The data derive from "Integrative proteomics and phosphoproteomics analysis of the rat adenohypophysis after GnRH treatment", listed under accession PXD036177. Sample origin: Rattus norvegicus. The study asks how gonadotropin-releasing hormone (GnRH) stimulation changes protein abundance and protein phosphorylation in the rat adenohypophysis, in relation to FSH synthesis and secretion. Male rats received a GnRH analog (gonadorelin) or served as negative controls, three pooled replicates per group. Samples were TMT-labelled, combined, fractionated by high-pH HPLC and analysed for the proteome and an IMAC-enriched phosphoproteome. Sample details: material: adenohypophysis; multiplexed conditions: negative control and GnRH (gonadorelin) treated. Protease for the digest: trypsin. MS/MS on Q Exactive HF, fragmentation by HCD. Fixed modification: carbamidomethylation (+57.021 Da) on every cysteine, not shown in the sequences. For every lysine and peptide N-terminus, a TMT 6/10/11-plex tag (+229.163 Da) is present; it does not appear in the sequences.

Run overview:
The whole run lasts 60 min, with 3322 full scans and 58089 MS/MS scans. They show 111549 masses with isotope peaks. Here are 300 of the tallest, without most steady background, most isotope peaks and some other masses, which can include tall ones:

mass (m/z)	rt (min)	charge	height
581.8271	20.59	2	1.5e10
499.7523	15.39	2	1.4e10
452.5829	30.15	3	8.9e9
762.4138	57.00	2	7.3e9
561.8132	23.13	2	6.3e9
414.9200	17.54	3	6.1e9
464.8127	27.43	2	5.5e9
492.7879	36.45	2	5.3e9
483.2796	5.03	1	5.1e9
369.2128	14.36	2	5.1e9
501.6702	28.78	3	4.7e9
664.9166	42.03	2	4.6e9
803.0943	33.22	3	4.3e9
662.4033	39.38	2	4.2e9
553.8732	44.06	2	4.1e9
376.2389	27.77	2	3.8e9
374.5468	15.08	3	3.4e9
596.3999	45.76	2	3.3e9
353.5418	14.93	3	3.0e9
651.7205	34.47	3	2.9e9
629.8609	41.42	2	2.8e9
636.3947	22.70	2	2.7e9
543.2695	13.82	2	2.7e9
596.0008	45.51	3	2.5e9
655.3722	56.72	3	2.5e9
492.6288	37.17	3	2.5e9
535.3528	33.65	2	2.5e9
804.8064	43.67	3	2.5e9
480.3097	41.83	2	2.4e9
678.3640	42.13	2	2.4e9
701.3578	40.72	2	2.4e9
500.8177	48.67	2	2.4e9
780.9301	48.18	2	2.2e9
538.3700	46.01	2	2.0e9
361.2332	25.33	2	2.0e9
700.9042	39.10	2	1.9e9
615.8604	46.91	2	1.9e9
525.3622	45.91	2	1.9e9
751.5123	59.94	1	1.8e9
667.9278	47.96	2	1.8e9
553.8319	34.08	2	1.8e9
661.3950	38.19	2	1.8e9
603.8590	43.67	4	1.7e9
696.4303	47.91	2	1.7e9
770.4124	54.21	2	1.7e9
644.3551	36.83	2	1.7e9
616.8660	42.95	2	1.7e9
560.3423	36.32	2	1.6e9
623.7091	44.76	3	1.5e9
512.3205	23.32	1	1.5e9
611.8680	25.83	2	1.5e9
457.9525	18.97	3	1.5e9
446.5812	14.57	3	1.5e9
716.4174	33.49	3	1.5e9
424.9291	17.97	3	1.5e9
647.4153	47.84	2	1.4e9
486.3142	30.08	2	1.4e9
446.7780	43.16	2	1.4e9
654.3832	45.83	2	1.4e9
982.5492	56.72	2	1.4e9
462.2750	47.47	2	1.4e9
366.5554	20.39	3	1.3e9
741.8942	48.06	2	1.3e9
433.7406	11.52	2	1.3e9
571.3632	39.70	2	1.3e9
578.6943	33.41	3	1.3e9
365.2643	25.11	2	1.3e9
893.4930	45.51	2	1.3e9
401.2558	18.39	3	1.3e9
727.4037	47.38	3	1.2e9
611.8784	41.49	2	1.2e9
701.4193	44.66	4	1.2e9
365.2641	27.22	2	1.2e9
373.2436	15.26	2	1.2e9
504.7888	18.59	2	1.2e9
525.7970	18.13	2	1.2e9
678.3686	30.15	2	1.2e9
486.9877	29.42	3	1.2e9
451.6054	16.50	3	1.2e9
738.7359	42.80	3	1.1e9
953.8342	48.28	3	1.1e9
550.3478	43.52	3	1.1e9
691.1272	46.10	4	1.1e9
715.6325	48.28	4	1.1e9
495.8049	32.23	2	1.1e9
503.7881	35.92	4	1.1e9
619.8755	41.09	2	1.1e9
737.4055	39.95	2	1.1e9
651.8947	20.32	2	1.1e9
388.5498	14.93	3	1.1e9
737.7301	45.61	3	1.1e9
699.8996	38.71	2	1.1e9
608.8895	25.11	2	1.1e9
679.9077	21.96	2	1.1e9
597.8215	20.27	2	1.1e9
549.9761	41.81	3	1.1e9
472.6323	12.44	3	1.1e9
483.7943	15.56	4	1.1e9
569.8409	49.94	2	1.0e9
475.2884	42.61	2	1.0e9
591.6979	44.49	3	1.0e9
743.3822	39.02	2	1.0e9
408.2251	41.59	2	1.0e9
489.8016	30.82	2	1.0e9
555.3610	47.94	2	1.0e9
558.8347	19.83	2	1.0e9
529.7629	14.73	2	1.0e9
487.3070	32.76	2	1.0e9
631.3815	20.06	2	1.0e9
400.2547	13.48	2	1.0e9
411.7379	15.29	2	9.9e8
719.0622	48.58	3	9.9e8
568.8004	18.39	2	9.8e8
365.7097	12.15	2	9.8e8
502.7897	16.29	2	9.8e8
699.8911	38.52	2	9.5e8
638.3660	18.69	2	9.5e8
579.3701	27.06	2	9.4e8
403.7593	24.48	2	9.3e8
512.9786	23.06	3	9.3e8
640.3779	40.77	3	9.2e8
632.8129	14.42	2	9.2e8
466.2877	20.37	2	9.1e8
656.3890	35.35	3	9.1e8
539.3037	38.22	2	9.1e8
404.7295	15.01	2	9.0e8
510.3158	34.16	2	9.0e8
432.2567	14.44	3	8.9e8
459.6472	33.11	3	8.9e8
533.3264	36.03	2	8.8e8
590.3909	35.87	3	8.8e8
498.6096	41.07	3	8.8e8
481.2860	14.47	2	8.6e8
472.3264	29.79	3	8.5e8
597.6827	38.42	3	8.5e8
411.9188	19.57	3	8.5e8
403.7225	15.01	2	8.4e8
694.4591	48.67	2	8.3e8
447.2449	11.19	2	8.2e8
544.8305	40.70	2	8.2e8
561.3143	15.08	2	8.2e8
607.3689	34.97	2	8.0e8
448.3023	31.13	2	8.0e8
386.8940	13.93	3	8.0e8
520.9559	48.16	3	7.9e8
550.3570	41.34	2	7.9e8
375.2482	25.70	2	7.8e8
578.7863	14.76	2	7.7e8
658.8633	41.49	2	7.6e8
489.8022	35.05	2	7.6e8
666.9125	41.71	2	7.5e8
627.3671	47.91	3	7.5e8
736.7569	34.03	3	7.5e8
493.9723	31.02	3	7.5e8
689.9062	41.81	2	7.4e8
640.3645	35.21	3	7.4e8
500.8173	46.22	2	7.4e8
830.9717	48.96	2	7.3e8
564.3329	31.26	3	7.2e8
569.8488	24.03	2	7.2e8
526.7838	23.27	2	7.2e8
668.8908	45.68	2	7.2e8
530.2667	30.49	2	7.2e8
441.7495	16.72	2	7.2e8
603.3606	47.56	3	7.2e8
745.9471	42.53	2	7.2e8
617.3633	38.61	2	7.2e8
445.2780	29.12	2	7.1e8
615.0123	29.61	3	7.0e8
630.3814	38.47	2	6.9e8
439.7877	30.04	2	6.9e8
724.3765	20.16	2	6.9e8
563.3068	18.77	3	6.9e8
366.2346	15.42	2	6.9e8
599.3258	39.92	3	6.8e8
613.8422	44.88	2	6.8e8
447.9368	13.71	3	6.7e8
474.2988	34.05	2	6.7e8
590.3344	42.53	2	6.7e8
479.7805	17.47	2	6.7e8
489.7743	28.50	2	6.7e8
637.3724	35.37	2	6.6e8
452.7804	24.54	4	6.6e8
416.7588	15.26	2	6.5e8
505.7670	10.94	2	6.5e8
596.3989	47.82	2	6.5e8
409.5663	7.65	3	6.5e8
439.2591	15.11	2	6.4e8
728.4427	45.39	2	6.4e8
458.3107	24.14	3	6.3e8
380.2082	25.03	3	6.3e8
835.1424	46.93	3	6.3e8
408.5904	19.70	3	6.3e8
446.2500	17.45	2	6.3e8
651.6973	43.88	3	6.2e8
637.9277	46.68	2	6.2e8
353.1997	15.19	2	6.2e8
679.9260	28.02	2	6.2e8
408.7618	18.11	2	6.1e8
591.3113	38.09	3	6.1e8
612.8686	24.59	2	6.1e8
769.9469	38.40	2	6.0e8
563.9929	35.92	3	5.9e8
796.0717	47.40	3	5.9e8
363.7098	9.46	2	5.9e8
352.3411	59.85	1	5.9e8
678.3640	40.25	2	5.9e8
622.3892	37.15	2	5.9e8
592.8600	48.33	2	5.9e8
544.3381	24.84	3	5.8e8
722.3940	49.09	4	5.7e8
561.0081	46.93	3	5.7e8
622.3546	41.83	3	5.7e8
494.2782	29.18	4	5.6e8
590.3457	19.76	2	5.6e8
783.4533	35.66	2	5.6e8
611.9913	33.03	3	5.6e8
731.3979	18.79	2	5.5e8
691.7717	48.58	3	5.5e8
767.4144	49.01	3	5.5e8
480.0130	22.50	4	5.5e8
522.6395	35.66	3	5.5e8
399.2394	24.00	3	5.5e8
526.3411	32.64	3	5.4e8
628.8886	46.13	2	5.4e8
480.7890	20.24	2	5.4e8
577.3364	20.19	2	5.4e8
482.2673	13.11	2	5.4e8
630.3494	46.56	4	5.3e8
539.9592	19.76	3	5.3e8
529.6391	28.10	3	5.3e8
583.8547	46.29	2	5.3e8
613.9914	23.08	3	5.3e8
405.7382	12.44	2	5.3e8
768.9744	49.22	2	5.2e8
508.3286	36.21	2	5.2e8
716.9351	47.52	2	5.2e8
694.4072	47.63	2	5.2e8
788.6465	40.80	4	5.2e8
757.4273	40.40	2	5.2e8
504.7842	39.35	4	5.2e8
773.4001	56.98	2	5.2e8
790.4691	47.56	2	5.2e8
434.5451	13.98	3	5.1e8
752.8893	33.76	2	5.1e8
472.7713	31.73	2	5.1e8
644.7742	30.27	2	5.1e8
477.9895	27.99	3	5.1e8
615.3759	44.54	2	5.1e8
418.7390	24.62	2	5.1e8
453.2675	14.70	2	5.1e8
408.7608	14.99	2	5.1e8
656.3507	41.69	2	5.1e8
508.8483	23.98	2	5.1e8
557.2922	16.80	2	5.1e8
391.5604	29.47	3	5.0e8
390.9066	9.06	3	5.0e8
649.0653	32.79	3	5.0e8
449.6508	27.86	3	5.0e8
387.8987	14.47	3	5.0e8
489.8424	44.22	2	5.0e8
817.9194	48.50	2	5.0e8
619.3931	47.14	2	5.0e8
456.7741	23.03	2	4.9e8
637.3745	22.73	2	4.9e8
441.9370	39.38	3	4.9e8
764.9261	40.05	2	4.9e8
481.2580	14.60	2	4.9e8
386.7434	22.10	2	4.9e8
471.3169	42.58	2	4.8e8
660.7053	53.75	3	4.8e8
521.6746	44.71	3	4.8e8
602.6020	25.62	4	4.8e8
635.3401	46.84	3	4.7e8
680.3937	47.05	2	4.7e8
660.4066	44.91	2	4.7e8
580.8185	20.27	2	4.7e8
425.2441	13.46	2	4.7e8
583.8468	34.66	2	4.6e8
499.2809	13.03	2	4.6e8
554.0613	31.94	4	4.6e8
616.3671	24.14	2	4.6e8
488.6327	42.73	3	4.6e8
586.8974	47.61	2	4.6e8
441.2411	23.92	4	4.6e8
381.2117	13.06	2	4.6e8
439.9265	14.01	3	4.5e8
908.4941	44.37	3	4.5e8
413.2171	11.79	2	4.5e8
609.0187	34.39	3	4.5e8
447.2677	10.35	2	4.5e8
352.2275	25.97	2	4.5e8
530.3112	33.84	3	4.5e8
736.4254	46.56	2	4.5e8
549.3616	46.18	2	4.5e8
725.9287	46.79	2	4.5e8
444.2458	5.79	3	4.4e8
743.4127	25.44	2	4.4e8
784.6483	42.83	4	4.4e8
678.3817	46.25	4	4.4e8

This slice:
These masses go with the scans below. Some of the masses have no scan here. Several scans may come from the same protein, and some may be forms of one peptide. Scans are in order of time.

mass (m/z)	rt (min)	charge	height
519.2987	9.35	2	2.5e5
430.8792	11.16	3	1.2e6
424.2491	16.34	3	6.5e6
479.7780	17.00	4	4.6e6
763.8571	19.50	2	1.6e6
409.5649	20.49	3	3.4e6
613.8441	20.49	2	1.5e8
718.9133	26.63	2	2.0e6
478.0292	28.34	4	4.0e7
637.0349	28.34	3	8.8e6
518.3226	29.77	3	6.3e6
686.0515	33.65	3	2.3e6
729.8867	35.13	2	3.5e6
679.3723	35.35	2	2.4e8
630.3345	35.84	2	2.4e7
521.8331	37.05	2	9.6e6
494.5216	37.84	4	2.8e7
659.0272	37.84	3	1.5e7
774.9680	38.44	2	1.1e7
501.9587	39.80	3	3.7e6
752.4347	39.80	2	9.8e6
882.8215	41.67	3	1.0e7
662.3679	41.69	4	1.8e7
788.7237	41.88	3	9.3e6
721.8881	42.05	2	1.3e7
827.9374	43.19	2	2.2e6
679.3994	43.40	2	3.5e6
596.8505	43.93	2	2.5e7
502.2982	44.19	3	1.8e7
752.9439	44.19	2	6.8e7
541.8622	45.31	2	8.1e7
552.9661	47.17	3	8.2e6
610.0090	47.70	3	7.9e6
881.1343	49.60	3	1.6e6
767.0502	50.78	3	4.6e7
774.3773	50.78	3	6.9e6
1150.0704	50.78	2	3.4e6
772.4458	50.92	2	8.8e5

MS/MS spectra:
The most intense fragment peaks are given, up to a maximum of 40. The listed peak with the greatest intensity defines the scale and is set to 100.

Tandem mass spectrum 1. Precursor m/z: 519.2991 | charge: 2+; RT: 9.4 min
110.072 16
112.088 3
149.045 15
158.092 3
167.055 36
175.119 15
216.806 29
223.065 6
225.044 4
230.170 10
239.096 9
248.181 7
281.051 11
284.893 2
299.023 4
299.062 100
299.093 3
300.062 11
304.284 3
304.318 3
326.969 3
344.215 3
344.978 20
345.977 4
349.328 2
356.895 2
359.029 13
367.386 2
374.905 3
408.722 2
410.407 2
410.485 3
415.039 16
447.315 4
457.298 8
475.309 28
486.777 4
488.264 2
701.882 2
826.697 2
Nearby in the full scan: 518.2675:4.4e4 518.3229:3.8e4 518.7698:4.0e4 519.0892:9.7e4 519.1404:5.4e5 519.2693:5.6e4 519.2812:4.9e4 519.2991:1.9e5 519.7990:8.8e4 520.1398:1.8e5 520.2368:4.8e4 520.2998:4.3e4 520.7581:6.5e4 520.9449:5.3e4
Matched peaks: no assignments
Top hit: unidentified

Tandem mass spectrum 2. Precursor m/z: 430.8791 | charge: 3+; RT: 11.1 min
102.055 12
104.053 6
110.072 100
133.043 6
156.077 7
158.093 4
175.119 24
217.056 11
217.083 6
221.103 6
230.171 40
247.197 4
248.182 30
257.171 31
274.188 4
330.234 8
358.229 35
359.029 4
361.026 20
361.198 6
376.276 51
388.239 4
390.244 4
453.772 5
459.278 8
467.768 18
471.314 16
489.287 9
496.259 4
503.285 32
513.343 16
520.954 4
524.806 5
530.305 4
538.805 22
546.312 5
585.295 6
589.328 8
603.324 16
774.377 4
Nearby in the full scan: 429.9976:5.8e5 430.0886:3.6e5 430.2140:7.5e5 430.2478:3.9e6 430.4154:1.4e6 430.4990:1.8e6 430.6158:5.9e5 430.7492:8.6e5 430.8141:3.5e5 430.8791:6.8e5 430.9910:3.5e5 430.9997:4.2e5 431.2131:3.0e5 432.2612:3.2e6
Matched peaks: 110.072 is imm H | 133.043 is imm C(cam) | 158.093 is y1-17 | 175.119 is y1 | 230.171 is cleaved tag | 361.198 is y2 | 388.239 is b2 | 459.278 is b3 | 546.312 is b4 | 585.295 is y4
Top hit: ASASCSHWR [high]
Source protein: F-box protein 33 (Fbxo33, A0A8I6ADZ5)

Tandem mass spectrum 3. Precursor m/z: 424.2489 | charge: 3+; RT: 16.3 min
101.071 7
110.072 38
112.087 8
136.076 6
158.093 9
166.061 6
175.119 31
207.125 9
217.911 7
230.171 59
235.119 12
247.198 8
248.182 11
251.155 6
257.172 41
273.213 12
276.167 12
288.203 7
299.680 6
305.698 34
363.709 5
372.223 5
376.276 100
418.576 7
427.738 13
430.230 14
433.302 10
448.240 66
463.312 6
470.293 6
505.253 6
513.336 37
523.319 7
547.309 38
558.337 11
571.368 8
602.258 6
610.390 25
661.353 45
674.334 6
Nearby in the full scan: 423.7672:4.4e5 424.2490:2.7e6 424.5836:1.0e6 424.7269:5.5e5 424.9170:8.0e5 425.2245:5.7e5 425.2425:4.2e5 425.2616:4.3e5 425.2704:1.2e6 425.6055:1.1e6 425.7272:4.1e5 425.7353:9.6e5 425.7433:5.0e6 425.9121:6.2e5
Matched peaks: 101.071 is imm Q | 110.072 is imm H | 207.125 is int PH-28 | 230.171 is cleaved tag | 235.119 is int PH | 257.172 is y2^2+ | 305.698 is y3^2+ | 376.276 is y1 | 418.576 is precursor-17^3+ | 448.240 is b6^2+ | 513.336 is y2 | 610.390 is y3 | 661.353 is b4
Top hit: VGQM(ox)PHK [low]
Source protein: Transmembrane protein 143 (Tmem143, D3ZSD8), if the peptide is right

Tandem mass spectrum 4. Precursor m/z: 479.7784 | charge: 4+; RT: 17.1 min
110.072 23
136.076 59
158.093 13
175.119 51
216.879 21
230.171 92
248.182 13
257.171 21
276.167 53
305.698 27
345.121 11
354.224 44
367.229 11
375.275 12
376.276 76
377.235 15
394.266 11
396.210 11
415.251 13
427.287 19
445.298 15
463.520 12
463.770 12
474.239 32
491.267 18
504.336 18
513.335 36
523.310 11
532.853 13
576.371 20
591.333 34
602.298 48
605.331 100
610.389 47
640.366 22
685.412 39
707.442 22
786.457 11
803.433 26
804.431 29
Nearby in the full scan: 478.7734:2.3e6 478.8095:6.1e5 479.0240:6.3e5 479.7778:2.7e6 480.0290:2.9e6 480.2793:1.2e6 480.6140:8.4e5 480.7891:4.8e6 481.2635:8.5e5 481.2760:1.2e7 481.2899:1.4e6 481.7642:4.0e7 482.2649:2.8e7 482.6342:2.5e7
Matched peaks: 110.072 is imm H | 136.076 is imm Y | 230.171 is cleaved tag | 257.171 is y2^2+ | 305.698 is y3^2+ | 354.224 is y4^2+ | 376.276 is y1 | 427.287 is int SK-18 | 445.298 is int SK | 474.239 is b2 | 513.335 is y2 | 532.853 is y5^2+ | 576.371 is y6^2+ | 602.298 is b3 | 605.331 is b6^2+ | 610.389 is y3 | 707.442 is y4
Top hit: EDQYSKPPHK [high]
Source protein: Fibronectin type III domain containing 3B (Fndc3b, A0ABK0LL52)

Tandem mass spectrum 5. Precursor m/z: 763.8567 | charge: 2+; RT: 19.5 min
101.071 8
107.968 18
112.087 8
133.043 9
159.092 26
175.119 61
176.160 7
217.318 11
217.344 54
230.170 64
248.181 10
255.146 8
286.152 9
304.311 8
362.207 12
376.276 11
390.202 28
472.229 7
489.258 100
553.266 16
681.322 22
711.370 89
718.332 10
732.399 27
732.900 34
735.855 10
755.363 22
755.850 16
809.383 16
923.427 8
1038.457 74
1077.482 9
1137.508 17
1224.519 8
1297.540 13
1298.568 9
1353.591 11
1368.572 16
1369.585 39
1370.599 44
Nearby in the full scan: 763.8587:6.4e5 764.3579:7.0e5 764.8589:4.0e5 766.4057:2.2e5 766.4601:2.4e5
Matched peaks: 101.071 is imm Q | 112.087 is imm R-17 | 133.043 is imm C(cam) | 159.092 is imm W | 175.119 is y1 | 230.170 is cleaved tag | 286.152 is y2-17 | 362.207 is a1 | 390.202 is b1 | 472.229 is y3-17 | 489.258 is y3 | 553.266 is b2 | 681.322 is b3 | 718.332 is y5 | 809.383 is b4 | 923.427 is b5 | 1038.457 is b6 | 1137.508 is y8
Top hit: CYQQNDWQR [high]
Source protein: Rhomboid-related protein 4 (Rhbdd1, Q4V8F3)

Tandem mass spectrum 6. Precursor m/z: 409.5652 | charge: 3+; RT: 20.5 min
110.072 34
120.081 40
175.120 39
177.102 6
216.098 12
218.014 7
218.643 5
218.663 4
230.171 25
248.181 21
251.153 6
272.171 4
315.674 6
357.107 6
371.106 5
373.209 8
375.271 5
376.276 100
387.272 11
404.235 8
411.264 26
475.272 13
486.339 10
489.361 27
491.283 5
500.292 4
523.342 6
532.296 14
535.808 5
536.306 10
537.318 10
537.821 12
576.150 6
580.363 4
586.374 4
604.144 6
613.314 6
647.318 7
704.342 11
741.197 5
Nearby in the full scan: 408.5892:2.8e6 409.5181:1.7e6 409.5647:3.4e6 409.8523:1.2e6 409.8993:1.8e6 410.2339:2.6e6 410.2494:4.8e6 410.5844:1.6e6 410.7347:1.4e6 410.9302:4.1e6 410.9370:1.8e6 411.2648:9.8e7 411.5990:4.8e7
Matched peaks: 120.081 is imm F | 216.098 is int SAG | 230.171 is cleaved tag | 376.276 is y1 | 404.235 is b2 | 475.272 is b3 | 523.342 is y2 | 532.296 is b4 | 580.363 is y3 | 647.318 is b5 | 704.342 is b6
Top hit: SSAGDGFK [high]
Source protein: Sterol carrier protein 2 (Scp2, P11915)

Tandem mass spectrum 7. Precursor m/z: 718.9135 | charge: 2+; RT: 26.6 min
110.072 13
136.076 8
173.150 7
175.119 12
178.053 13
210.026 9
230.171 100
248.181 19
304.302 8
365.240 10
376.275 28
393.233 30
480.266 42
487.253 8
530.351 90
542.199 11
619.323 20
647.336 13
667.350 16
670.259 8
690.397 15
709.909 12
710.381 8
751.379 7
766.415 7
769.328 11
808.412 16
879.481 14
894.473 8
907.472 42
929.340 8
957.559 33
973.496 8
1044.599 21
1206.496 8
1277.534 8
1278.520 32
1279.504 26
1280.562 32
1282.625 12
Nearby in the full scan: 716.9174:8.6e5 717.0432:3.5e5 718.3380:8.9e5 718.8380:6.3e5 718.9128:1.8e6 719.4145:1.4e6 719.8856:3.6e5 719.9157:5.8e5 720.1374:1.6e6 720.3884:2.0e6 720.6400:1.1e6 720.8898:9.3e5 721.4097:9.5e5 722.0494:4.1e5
Matched peaks: 136.076 is imm Y | 230.171 is cleaved tag | 365.240 is a1 | 376.275 is y1 | 393.233 is b1 | 480.266 is b2 | 530.351 is y3 | 709.909 is precursor-18^2+ | 751.379 is b5 | 808.412 is b6 | 879.481 is a7 | 907.472 is b7 | 957.559 is y8 | 1044.599 is y9
Top hit: YSPSSGVPGK [high]
Source protein: Tetratricopeptide repeat protein 39B (Ttc39b, D3ZC96)

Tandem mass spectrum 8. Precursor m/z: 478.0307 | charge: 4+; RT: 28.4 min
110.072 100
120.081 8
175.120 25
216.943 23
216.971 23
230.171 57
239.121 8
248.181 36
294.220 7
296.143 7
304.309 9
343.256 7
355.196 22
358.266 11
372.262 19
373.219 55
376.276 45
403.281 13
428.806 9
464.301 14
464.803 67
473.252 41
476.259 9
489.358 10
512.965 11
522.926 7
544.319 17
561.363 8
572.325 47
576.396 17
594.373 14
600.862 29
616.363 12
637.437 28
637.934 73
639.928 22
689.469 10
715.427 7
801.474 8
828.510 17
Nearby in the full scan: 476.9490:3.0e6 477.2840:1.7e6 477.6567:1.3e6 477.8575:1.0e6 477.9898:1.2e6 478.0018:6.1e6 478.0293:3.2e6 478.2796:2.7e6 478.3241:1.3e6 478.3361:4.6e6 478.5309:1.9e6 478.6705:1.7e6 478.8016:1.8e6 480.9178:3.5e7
Matched peaks: 110.072 is imm H | 175.120 is y1 | 230.171 is cleaved tag | 355.196 is b4^2+ | 373.219 is y3 | 473.252 is b2 | 476.259 is b6^2+ | 512.965 is b9^3+ | 544.319 is y7^2+ | 572.325 is b3 | 600.862 is y8^2+
Top hit: NEVHLEIKDPTR [high]
Source protein: Neuronal cell adhesion molecule (Nrcam, P97686)

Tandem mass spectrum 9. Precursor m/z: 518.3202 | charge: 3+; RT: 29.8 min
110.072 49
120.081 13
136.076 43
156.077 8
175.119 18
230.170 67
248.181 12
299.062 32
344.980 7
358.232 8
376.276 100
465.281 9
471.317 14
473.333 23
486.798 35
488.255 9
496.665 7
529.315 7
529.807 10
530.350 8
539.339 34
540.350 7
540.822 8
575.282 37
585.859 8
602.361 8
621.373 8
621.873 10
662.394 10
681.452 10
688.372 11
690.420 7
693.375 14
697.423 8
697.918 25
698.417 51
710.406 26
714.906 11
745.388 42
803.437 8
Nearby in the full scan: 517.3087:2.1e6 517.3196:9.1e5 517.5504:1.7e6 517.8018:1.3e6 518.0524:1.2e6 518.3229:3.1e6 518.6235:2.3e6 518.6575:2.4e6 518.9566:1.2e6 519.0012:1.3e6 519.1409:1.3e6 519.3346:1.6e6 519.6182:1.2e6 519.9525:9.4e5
Matched peaks: 230.170 is cleaved tag | 358.232 is b2 | 376.276 is y1 | 471.317 is b3 | 681.452 is b5
Top hit: AGILPPDVGAGK [fairly high]
Source protein: Neuronal cell adhesion molecule (Nrcam, P97686)

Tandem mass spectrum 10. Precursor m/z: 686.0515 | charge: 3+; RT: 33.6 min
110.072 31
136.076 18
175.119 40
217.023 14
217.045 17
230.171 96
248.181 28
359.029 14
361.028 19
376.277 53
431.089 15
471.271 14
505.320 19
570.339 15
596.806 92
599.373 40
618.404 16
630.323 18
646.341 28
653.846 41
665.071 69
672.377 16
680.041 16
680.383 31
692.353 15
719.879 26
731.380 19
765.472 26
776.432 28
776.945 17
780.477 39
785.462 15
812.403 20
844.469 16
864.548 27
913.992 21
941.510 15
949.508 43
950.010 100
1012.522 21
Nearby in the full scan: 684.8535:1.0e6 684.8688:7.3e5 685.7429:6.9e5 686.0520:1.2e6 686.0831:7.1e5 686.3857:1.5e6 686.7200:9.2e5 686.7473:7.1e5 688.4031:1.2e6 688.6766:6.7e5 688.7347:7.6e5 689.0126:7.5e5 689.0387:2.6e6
Matched peaks: 230.171 is cleaved tag | 376.277 is y1 | 505.320 is y2 | 596.806 is b6^2+ | 618.404 is y3 | 646.341 is b7^2+ | 680.041 is precursor-18^3+ | 719.879 is b8^2+ | 765.472 is y4 | 864.548 is y5
Top hit: SENCKDVFIEK [high]
Source protein: Amyloid-beta A4 precursor protein-binding family A member 1 (Apba1, O35430)

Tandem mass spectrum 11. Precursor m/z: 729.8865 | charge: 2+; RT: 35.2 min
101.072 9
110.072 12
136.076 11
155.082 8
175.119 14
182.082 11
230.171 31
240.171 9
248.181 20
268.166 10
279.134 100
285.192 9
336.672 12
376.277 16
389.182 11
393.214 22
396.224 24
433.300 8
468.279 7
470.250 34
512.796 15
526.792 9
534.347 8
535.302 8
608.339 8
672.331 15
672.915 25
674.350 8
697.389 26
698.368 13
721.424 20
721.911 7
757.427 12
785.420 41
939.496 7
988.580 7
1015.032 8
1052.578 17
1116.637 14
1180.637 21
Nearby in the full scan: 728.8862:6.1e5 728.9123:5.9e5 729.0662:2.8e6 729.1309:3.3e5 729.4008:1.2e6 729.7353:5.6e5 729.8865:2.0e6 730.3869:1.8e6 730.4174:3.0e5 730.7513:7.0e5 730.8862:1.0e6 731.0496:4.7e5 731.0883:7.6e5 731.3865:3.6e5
Matched peaks: 101.072 is imm Q | 110.072 is imm H | 136.076 is imm Y | 155.082 is int PG | 182.082 is y1 | 230.171 is cleaved tag | 268.166 is int LPG | 279.134 is y2 | 389.182 is y3-18 | 393.214 is b5^2+ | 396.224 is int PGLQ | 468.279 is b2 | 470.250 is b7^2+ | 526.792 is b8^2+ | 608.339 is b4-64 | 672.331 is b4 | 674.350 is y6 | 721.424 is b5-64 | 757.427 is a5 | 785.420 is b5 | 939.496 is b7 | 988.580 is b8-64 | 1052.578 is b8 | 1116.637 is b9-64 | 1180.637 is b9
Top hit: THGM(ox)LPGLQPY [high]
Source protein: Neuronal cell adhesion molecule (Nrcam, P97686)

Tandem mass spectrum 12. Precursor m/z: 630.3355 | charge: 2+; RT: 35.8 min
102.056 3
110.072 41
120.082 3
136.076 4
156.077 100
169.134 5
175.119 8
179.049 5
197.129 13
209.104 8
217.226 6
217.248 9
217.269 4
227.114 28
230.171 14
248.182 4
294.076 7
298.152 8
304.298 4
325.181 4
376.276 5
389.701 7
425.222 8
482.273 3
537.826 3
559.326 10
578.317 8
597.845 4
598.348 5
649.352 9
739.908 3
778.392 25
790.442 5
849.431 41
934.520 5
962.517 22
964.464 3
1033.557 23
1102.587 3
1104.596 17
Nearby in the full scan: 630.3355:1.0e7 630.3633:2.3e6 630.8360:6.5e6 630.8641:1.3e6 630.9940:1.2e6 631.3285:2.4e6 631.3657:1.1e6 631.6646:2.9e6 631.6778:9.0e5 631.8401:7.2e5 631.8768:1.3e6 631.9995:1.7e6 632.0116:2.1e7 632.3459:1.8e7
Matched peaks: 102.056 is imm E | 110.072 is imm H | 120.082 is imm F | 156.077 is y1 | 209.104 is y2-18 | 227.114 is y2 | 230.171 is cleaved tag | 298.152 is y3 | 482.273 is y5 | 578.317 is b3 | 649.352 is b4 | 778.392 is b5 | 849.431 is b6 | 934.520 is a7 | 962.517 is b7 | 1033.557 is b8 | 1104.596 is b9
Top hit: SNFAEALAAH [high]
Source protein: Protein disulfide-isomerase (P4hb, P04785)

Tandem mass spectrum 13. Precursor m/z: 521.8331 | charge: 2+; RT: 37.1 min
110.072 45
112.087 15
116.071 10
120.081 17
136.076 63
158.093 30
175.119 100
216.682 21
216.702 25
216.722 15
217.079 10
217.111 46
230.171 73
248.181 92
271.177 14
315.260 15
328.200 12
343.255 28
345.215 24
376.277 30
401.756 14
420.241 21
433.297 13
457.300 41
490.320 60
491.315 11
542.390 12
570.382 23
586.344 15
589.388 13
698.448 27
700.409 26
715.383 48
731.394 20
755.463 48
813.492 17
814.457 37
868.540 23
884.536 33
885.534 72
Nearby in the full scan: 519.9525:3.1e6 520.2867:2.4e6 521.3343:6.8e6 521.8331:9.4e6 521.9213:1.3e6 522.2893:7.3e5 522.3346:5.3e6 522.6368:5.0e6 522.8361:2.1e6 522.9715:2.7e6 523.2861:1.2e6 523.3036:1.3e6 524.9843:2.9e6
Matched peaks: 112.087 is imm R-17 | 158.093 is y1-17 | 175.119 is y1 | 230.171 is cleaved tag | 271.177 is y2-17 | 315.260 is a1 | 328.200 is y3-17 | 343.255 is b1 | 457.300 is b2 | 542.390 is a3 | 570.382 is b3 | 698.448 is b4 | 700.409 is y6 | 755.463 is b5 | 868.540 is b6
Top hit: LNLQGLR [high]
Source protein: Protein FAM234B (Fam234b, D3ZWJ9)
Probable co-eluting peptide: NIEEVYVGGK (3+), giving 376.277 is y1 | 433.297 is y2 | 490.320 is y3 | 586.344 is b3 | 589.388 is y4 | 715.383 is b4 | 814.457 is b5

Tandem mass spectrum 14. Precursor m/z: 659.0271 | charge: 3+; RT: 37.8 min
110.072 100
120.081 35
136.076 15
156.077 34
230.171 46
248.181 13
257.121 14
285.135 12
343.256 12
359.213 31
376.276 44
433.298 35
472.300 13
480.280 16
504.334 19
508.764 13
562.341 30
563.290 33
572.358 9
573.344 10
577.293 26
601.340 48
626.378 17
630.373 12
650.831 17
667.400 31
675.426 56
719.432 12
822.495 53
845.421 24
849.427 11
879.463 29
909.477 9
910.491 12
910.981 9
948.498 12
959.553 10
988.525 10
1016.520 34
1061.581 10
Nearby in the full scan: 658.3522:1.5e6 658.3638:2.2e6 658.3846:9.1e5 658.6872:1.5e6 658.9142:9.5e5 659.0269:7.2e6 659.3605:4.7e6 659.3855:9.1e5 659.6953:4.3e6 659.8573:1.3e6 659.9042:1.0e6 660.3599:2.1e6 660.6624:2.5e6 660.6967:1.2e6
Matched peaks: 110.072 is imm H | 120.081 is imm F | 230.171 is cleaved tag | 285.135 is int HF | 343.256 is b1 | 376.276 is y1 | 433.298 is y2 | 480.280 is y6^2+ | 508.764 is b6^2+ | 562.341 is y3 | 572.358 is b3 | 577.293 is b7^2+ | 650.831 is b8^2+ | 675.426 is y4 | 719.432 is b4 | 822.495 is y5 | 879.463 is b5 | 959.553 is y6 | 988.525 is a6 | 1016.520 is b6
Top hit: ITQFCHHFLEGK [high]
Source protein: Protein disulfide-isomerase (P4hb, P04785)

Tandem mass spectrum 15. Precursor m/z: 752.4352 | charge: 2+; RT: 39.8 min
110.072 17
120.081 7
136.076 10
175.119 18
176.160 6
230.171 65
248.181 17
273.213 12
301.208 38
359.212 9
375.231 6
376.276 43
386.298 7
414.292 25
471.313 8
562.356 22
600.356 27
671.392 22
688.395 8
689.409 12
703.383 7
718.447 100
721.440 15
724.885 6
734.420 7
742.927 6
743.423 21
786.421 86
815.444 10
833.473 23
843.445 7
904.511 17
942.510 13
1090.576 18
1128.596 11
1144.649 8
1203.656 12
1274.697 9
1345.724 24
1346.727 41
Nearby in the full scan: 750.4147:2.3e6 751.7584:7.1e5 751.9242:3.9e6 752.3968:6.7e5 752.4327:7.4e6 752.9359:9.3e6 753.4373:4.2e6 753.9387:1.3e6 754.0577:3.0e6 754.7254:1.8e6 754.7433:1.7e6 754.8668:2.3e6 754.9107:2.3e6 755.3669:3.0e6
Matched peaks: 230.171 is cleaved tag | 273.213 is a1 | 301.208 is b1 | 376.276 is y1 | 386.298 is a2 | 414.292 is b2 | 471.313 is b3 | 562.356 is y2 | 600.356 is b4 | 671.392 is b5 | 718.447 is y4 | 743.423 is precursor-18^2+ | 786.421 is b6 | 815.444 is a7 | 833.473 is y5 | 843.445 is b7 | 904.511 is y6 | 942.510 is b8 | 1090.576 is y8 | 1128.596 is b9 | 1203.656 is y9
Top hit: ALGEAN(deam)GVWK [high]
Source protein: Transmembrane protein 214 (Tmem214, A1L1L2)

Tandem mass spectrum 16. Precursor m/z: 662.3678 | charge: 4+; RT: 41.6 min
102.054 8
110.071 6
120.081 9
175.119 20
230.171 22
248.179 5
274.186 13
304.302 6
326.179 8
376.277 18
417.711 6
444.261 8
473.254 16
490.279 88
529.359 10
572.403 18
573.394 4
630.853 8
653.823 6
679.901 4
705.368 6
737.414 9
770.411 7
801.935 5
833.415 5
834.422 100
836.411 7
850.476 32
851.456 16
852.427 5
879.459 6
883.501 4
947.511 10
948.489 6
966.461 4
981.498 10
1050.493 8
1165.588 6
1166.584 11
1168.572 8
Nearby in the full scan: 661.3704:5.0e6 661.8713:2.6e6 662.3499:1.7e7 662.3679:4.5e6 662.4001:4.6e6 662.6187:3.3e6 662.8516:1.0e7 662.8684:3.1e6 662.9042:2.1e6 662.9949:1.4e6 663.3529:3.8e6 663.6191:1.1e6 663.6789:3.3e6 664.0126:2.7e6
Matched peaks: 102.054 is imm E | 230.171 is cleaved tag | 376.277 is y1 | 529.359 is y5^2+ | 572.403 is y3 | 679.901 is y7^2+ | 705.368 is b4 | 737.414 is y8^2+ | 801.935 is y9^2+ | 834.422 is b5 | 850.476 is y10^2+ | 883.501 is b6-64 | 947.511 is b6
Top hit: LM(ox)SQELPEDWDKQPVK [high]
Source protein: Protein disulfide-isomerase (P4hb, P04785)

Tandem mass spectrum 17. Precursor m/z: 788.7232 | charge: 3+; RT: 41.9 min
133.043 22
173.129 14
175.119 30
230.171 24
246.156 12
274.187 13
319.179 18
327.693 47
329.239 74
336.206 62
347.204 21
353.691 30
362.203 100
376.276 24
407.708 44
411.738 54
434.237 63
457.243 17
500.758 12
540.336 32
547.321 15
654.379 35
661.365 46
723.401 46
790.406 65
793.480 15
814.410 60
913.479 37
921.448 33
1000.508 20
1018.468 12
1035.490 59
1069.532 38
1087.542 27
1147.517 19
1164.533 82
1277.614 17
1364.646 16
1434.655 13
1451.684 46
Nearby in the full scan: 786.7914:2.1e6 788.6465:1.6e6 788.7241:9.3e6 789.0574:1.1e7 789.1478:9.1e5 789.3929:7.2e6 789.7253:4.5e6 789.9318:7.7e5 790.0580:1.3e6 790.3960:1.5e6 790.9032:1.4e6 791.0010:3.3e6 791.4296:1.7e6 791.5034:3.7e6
Matched peaks: 133.043 is imm C(cam) | 175.119 is y1 | 230.171 is cleaved tag | 246.156 is y2 | 329.239 is b1 | 347.204 is y3 | 434.237 is y4 | 540.336 is b3 | 547.321 is y5 | 654.379 is b4 | 661.365 is y6 | 790.406 is y7 | 814.410 is b5 | 913.479 is b6 | 921.448 is y8 | 1000.508 is b7 | 1018.468 is y18^2+ | 1035.490 is y9 | 1069.532 is b8-18 | 1087.542 is b8 | 1147.517 is y10-17 | 1164.533 is y10 | 1277.614 is y11 | 1364.646 is y12 | 1434.655 is y13-17 | 1451.684 is y13
Top hit: VPNNCVSSIENMENISTAR [high]
Source protein: RUN domain-containing protein 3A (Rundc3a, A6HJI8)

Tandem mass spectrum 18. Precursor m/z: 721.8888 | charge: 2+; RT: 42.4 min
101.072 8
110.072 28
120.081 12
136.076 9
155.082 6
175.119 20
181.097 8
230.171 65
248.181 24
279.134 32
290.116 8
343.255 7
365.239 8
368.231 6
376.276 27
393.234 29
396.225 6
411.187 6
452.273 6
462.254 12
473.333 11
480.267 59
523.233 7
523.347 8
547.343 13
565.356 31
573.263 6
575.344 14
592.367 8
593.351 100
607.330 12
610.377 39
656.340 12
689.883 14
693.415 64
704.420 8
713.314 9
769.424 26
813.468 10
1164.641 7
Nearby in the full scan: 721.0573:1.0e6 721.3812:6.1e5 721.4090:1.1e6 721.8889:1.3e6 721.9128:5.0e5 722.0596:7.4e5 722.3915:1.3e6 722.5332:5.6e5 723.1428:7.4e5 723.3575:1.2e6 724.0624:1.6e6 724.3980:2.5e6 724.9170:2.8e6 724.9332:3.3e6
Against scan 11, the neutral mass is about 16.00 Da lighter. The peaks in common include that scan's y2. Shifted by that mass, divided by the ion's charge: that scan's b4 to 656.340, b5 to 769.424, b7^2+ to 462.254, b9 to 1164.641.
Matched peaks: 101.072 is imm Q | 110.072 is imm H | 136.076 is imm Y | 230.171 is cleaved tag | 279.134 is y2 | 462.254 is b7^2+ | 656.340 is b4 | 769.424 is b5 | 1164.641 is b9
Top hit: THGMLPGLQPY [low]
Source protein: Neuronal cell adhesion molecule (Nrcam, P97686), if the peptide is right

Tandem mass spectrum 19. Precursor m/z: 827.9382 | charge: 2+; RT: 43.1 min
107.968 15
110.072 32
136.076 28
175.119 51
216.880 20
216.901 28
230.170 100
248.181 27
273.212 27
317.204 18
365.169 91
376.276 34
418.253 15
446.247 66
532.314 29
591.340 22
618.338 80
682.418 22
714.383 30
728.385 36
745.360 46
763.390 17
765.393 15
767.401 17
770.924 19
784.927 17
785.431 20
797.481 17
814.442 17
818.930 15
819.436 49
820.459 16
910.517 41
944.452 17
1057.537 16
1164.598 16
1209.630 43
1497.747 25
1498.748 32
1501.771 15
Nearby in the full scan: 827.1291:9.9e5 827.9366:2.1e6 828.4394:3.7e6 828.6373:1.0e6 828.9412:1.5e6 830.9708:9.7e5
Matched peaks: 136.076 is imm Y | 175.119 is y1 | 230.170 is cleaved tag | 317.204 is b1 | 418.253 is a2 | 446.247 is b2 | 745.360 is b5 | 818.930 is precursor-18^2+ | 910.517 is y7 | 944.452 is b7 | 1057.537 is b8 | 1209.630 is y10
Top hit: SEPSDQALIYFR [high]
Source protein: Telomerase protein component 1 (Tep1, O08653)

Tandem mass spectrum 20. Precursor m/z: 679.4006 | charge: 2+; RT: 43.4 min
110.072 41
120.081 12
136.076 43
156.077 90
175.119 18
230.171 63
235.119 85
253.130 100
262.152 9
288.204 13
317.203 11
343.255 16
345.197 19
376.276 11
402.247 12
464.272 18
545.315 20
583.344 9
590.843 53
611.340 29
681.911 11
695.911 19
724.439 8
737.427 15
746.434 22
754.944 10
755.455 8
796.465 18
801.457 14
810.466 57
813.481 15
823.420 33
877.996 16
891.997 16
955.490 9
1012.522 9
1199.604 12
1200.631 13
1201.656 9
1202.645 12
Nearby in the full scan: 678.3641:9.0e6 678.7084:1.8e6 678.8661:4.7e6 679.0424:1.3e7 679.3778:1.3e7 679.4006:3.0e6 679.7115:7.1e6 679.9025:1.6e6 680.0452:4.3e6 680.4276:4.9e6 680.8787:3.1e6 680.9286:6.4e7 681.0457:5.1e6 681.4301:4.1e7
Matched peaks: 175.119 is y1 | 230.171 is cleaved tag | 262.152 is y2 | 343.255 is b1 | 545.315 is b3 | 755.455 is b5 | 796.465 is y7-17 | 813.481 is y7
Top hit: LSDPLVLESR [fairly high]
Source protein: Protein transport protein Sec16B (Sec16b, Q75N33)

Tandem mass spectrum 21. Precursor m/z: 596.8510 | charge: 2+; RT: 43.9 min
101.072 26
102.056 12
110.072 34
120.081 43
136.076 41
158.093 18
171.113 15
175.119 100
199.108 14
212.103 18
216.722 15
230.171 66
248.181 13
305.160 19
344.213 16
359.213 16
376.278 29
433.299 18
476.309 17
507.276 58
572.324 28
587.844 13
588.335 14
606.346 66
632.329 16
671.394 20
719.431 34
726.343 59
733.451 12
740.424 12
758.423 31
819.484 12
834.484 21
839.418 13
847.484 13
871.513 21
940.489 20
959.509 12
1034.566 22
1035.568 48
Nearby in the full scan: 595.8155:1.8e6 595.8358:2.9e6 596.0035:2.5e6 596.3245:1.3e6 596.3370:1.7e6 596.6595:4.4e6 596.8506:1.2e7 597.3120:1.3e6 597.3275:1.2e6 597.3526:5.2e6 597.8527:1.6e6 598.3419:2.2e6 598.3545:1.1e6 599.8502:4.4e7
Matched peaks: 102.056 is imm E | 120.081 is imm F | 158.093 is y1-17 | 175.119 is y1 | 230.171 is cleaved tag | 305.160 is y2-17 | 359.213 is b1 | 572.324 is b3 | 587.844 is precursor-18^2+ | 588.335 is precursor-17^2+ | 671.394 is b4 | 758.423 is b5 | 834.484 is y7 | 871.513 is b6
Top hit: ENVVSLFR [high]
Source protein: Tetratricopeptide repeat protein 39B (Ttc39b, D3ZC96)

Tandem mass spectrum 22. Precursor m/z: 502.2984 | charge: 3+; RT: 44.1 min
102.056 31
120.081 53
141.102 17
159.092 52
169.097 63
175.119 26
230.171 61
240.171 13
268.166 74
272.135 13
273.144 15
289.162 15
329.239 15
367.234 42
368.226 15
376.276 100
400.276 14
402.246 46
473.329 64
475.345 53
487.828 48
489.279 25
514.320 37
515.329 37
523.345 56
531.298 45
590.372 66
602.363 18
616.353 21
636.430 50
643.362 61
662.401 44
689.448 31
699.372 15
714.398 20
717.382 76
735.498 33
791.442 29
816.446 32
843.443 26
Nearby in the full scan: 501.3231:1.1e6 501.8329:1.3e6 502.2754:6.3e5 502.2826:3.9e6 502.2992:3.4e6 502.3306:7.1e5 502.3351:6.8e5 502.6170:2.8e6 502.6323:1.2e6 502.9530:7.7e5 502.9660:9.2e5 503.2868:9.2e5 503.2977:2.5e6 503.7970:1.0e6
Matched peaks: 102.056 is imm E | 159.092 is imm W | 230.171 is cleaved tag | 376.276 is y1 | 475.345 is y2 | 531.298 is b3 | 590.372 is y3 | 699.372 is b4-18 | 717.382 is b4 | 816.446 is b5
Top hit: EATWVVDVK [high]
Source protein: Sterol carrier protein 2 (Scp2, P11915)
Probable co-eluting peptide: VANEAEFILNR (3+), giving 175.119 is y1 | 289.162 is y2 | 400.276 is b2 | 402.246 is y3 | 514.320 is b3 | 515.329 is y4 | 643.362 is b4 | 662.401 is y5 | 714.398 is b5 | 791.442 is y6 | 843.443 is b6

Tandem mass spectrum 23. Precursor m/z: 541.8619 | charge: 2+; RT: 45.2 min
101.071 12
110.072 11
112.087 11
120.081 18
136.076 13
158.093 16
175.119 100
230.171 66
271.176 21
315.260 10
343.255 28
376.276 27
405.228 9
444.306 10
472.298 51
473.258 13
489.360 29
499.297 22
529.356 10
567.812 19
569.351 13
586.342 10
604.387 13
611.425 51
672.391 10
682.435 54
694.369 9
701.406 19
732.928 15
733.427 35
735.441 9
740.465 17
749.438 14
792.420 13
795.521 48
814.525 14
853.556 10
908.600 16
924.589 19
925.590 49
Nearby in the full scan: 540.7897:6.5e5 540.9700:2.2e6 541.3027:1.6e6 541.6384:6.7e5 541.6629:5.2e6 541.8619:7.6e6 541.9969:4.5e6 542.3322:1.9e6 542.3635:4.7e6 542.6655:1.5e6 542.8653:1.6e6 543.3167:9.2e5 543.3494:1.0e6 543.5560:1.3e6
Matched peaks: 112.087 is imm R-17 | 158.093 is y1-17 | 175.119 is y1 | 230.171 is cleaved tag | 271.176 is y2-17 | 315.260 is a1 | 343.255 is b1 | 444.306 is a2 | 472.298 is b2 | 569.351 is b3 | 611.425 is y5 | 682.435 is b4 | 740.465 is y6 | 795.521 is b5 | 908.600 is b6
Top hit: LEPIILR [fairly high] or LEPLILR [very low] or LEPLLLR [very low]
Source protein: Neuronal cell adhesion molecule (Nrcam, P97686)

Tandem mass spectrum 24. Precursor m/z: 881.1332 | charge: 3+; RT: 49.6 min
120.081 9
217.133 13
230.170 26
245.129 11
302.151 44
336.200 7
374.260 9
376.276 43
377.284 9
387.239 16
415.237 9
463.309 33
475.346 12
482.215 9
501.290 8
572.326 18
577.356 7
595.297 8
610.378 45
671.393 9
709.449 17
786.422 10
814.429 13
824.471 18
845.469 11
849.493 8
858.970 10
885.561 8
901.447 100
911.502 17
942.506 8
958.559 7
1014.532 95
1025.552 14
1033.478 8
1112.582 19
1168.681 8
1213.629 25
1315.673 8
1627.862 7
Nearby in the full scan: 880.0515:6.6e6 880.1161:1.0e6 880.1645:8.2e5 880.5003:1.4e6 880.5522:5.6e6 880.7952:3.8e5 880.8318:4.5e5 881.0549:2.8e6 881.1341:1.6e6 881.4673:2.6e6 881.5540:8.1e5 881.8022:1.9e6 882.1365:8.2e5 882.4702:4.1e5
Matched peaks: 120.081 is imm F | 217.133 is int PF-28 | 230.170 is cleaved tag | 245.129 is int PF | 302.151 is int PFG | 376.276 is y1 | 415.237 is int IPFG | 463.309 is y2 | 501.290 is b3 | 572.326 is b4 | 610.378 is y3 | 671.393 is b5 | 709.449 is y4 | 786.422 is b6 | 814.429 is y13^2+ | 824.471 is y5 | 901.447 is b7 | 911.502 is y6 | 1014.532 is b8 | 1025.552 is y7 | 1112.582 is y8 | 1213.629 is y9 | 1315.673 is b11 | 1627.862 is y13
Top hit: AAEAVDDIPFGITSNSDVFSK [high]
Source protein: Protein disulfide-isomerase (P4hb, P04785)

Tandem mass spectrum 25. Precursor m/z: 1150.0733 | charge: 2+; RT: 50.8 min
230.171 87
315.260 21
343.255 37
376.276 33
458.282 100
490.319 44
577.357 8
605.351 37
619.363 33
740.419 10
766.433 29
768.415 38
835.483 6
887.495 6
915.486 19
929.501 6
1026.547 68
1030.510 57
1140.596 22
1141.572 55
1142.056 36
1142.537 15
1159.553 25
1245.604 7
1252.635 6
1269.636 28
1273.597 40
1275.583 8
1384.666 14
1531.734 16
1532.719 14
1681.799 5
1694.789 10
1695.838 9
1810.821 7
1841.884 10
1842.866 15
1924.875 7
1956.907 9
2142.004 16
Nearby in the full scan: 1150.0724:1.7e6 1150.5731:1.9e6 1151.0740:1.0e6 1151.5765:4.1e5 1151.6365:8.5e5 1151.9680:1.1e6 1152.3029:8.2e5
Matched peaks: 230.171 is cleaved tag | 315.260 is a1 | 343.255 is b1 | 376.276 is y1 | 458.282 is b2 | 490.319 is y2 | 577.357 is a3 | 605.351 is b3 | 619.363 is y3 | 740.419 is a4 | 766.433 is y4 | 768.415 is b4 | 887.495 is a5 | 915.486 is b5 | 929.501 is y5 | 1026.547 is y6 | 1030.510 is b6 | 1140.596 is y7 | 1159.553 is b7 | 1245.604 is a8 | 1269.636 is y8 | 1273.597 is b8 | 1384.666 is y9 | 1531.734 is y10 | 1694.789 is y11 | 1956.907 is y13
Top hit: IDFYFDENPYFENK [high]
Source protein: Protein SET (Set, Q63945)

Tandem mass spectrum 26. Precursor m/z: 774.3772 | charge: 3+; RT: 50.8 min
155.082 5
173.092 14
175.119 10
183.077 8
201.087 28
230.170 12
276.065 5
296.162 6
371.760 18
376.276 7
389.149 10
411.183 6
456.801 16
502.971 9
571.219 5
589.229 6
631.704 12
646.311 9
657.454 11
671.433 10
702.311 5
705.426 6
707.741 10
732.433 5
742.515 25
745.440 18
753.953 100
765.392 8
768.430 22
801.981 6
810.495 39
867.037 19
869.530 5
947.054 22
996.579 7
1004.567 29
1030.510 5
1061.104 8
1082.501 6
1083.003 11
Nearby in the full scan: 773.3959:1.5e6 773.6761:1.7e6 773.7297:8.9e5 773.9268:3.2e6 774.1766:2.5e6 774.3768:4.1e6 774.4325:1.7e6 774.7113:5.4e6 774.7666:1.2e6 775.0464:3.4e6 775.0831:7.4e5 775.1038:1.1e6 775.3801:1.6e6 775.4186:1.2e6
Matched peaks: no assignments
Top hit: no reliable match

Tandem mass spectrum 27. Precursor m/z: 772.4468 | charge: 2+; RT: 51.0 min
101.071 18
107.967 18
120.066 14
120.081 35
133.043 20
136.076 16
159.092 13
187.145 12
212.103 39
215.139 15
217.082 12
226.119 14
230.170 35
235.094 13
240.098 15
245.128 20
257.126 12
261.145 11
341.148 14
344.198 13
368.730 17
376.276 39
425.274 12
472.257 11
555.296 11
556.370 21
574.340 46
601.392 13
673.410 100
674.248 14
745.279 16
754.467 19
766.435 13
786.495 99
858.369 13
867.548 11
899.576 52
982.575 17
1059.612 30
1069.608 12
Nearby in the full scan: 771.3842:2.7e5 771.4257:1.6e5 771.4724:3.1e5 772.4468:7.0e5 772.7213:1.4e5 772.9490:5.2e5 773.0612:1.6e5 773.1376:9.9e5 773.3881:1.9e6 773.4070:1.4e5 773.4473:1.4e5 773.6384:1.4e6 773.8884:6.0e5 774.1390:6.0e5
Matched peaks: 230.170 is cleaved tag | 261.145 is y2 | 556.370 is b3 | 754.467 is b5 | 867.548 is b6 | 982.575 is b7 | 1069.608 is b8
Top hit: IVNPTLDSLTLE [medium]
Source protein: Neuronal cell adhesion molecule (Nrcam, P97686), if the peptide is right

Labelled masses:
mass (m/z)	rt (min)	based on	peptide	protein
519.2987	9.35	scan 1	unlabelled	-
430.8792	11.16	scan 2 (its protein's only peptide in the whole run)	ASASCSHWR	Fbxo33 (rests on one peptide)
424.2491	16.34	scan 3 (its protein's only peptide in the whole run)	VGQM(ox)PHK (only a guess)	Tmem143, if the peptide is right (rests on one peptide)
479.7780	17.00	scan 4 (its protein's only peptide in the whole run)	EDQYSKPPHK	Fndc3b (rests on one peptide)
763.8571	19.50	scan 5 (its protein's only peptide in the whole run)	CYQQNDWQR	Rhbdd1 (rests on one peptide)
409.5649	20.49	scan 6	SSAGDGFK	Scp2
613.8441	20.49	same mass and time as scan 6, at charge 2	SSAGDGFK	Scp2
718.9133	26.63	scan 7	YSPSSGVPGK	Ttc39b
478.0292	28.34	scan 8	NEVHLEIKDPTR	Nrcam
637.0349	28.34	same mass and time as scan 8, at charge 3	NEVHLEIKDPTR	Nrcam
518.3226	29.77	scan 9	AGILPPDVGAGK	Nrcam
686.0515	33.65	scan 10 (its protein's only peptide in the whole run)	SENCKDVFIEK	Apba1 (rests on one peptide)
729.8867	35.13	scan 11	THGM(ox)LPGLQPY	Nrcam
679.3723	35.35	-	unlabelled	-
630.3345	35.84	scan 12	SNFAEALAAH	P4hb
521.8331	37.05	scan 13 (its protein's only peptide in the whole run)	LNLQGLR	Fam234b (rests on one peptide)
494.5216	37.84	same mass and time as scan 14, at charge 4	ITQFCHHFLEGK	P4hb
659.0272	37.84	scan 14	ITQFCHHFLEGK	P4hb
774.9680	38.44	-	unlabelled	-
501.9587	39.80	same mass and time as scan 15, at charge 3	ALGEAN(deam)GVWK	Tmem214
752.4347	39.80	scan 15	ALGEAN(deam)GVWK	Tmem214
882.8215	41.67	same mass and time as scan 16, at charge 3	LM(ox)SQELPEDWDKQPVK	P4hb
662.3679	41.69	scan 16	LM(ox)SQELPEDWDKQPVK	P4hb
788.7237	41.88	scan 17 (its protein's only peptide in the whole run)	VPNNCVSSIENMENISTAR	Rundc3a (rests on one peptide)
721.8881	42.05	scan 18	THGMLPGLQPY (uncertain)	Nrcam, if the peptide is right
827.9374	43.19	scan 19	SEPSDQALIYFR	Tep1
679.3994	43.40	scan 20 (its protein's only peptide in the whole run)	LSDPLVLESR	Sec16b (rests on one peptide)
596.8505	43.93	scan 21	ENVVSLFR	Ttc39b
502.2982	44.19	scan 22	EATWVVDVK	Scp2
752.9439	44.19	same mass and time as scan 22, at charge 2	EATWVVDVK	Scp2
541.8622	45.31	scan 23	LEPIILR	Nrcam
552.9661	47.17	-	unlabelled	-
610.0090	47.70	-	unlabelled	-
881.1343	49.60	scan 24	AAEAVDDIPFGITSNSDVFSK	P4hb
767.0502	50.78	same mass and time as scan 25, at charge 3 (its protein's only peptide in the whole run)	IDFYFDENPYFENK	Set (rests on one peptide)
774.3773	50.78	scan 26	unlabelled	-
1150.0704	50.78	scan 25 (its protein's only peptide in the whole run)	IDFYFDENPYFENK	Set (rests on one peptide)
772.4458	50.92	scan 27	IVNPTLDSLTLE (uncertain)	Nrcam, if the peptide is right

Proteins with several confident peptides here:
- Scans 6 and 22: 2 peptides of Sterol carrier protein 2 (Scp2, P11915). These scans cover residues 425-432 and 471-479 of its 547 residues.
- Scans 7 and 21: 2 peptides of Tetratricopeptide repeat protein 39B (Ttc39b, D3ZC96). These scans cover residues 424-431 and 458-467 of its 617 residues.
- Scans 8, 9, 11 and 23: 4 peptides of Neuronal cell adhesion molecule (Nrcam, P97686). These scans cover residues 152-158, 536-547, 911-921 and 1054-1065 of its 1214 residues. Scans 18 and 27 may belong here too.
- Scans 12, 14, 16 and 24: 4 peptides of Protein disulfide-isomerase (P4hb, P04785). These scans cover residues 34-43, 177-197, 341-352 and 357-372 of its 509 residues.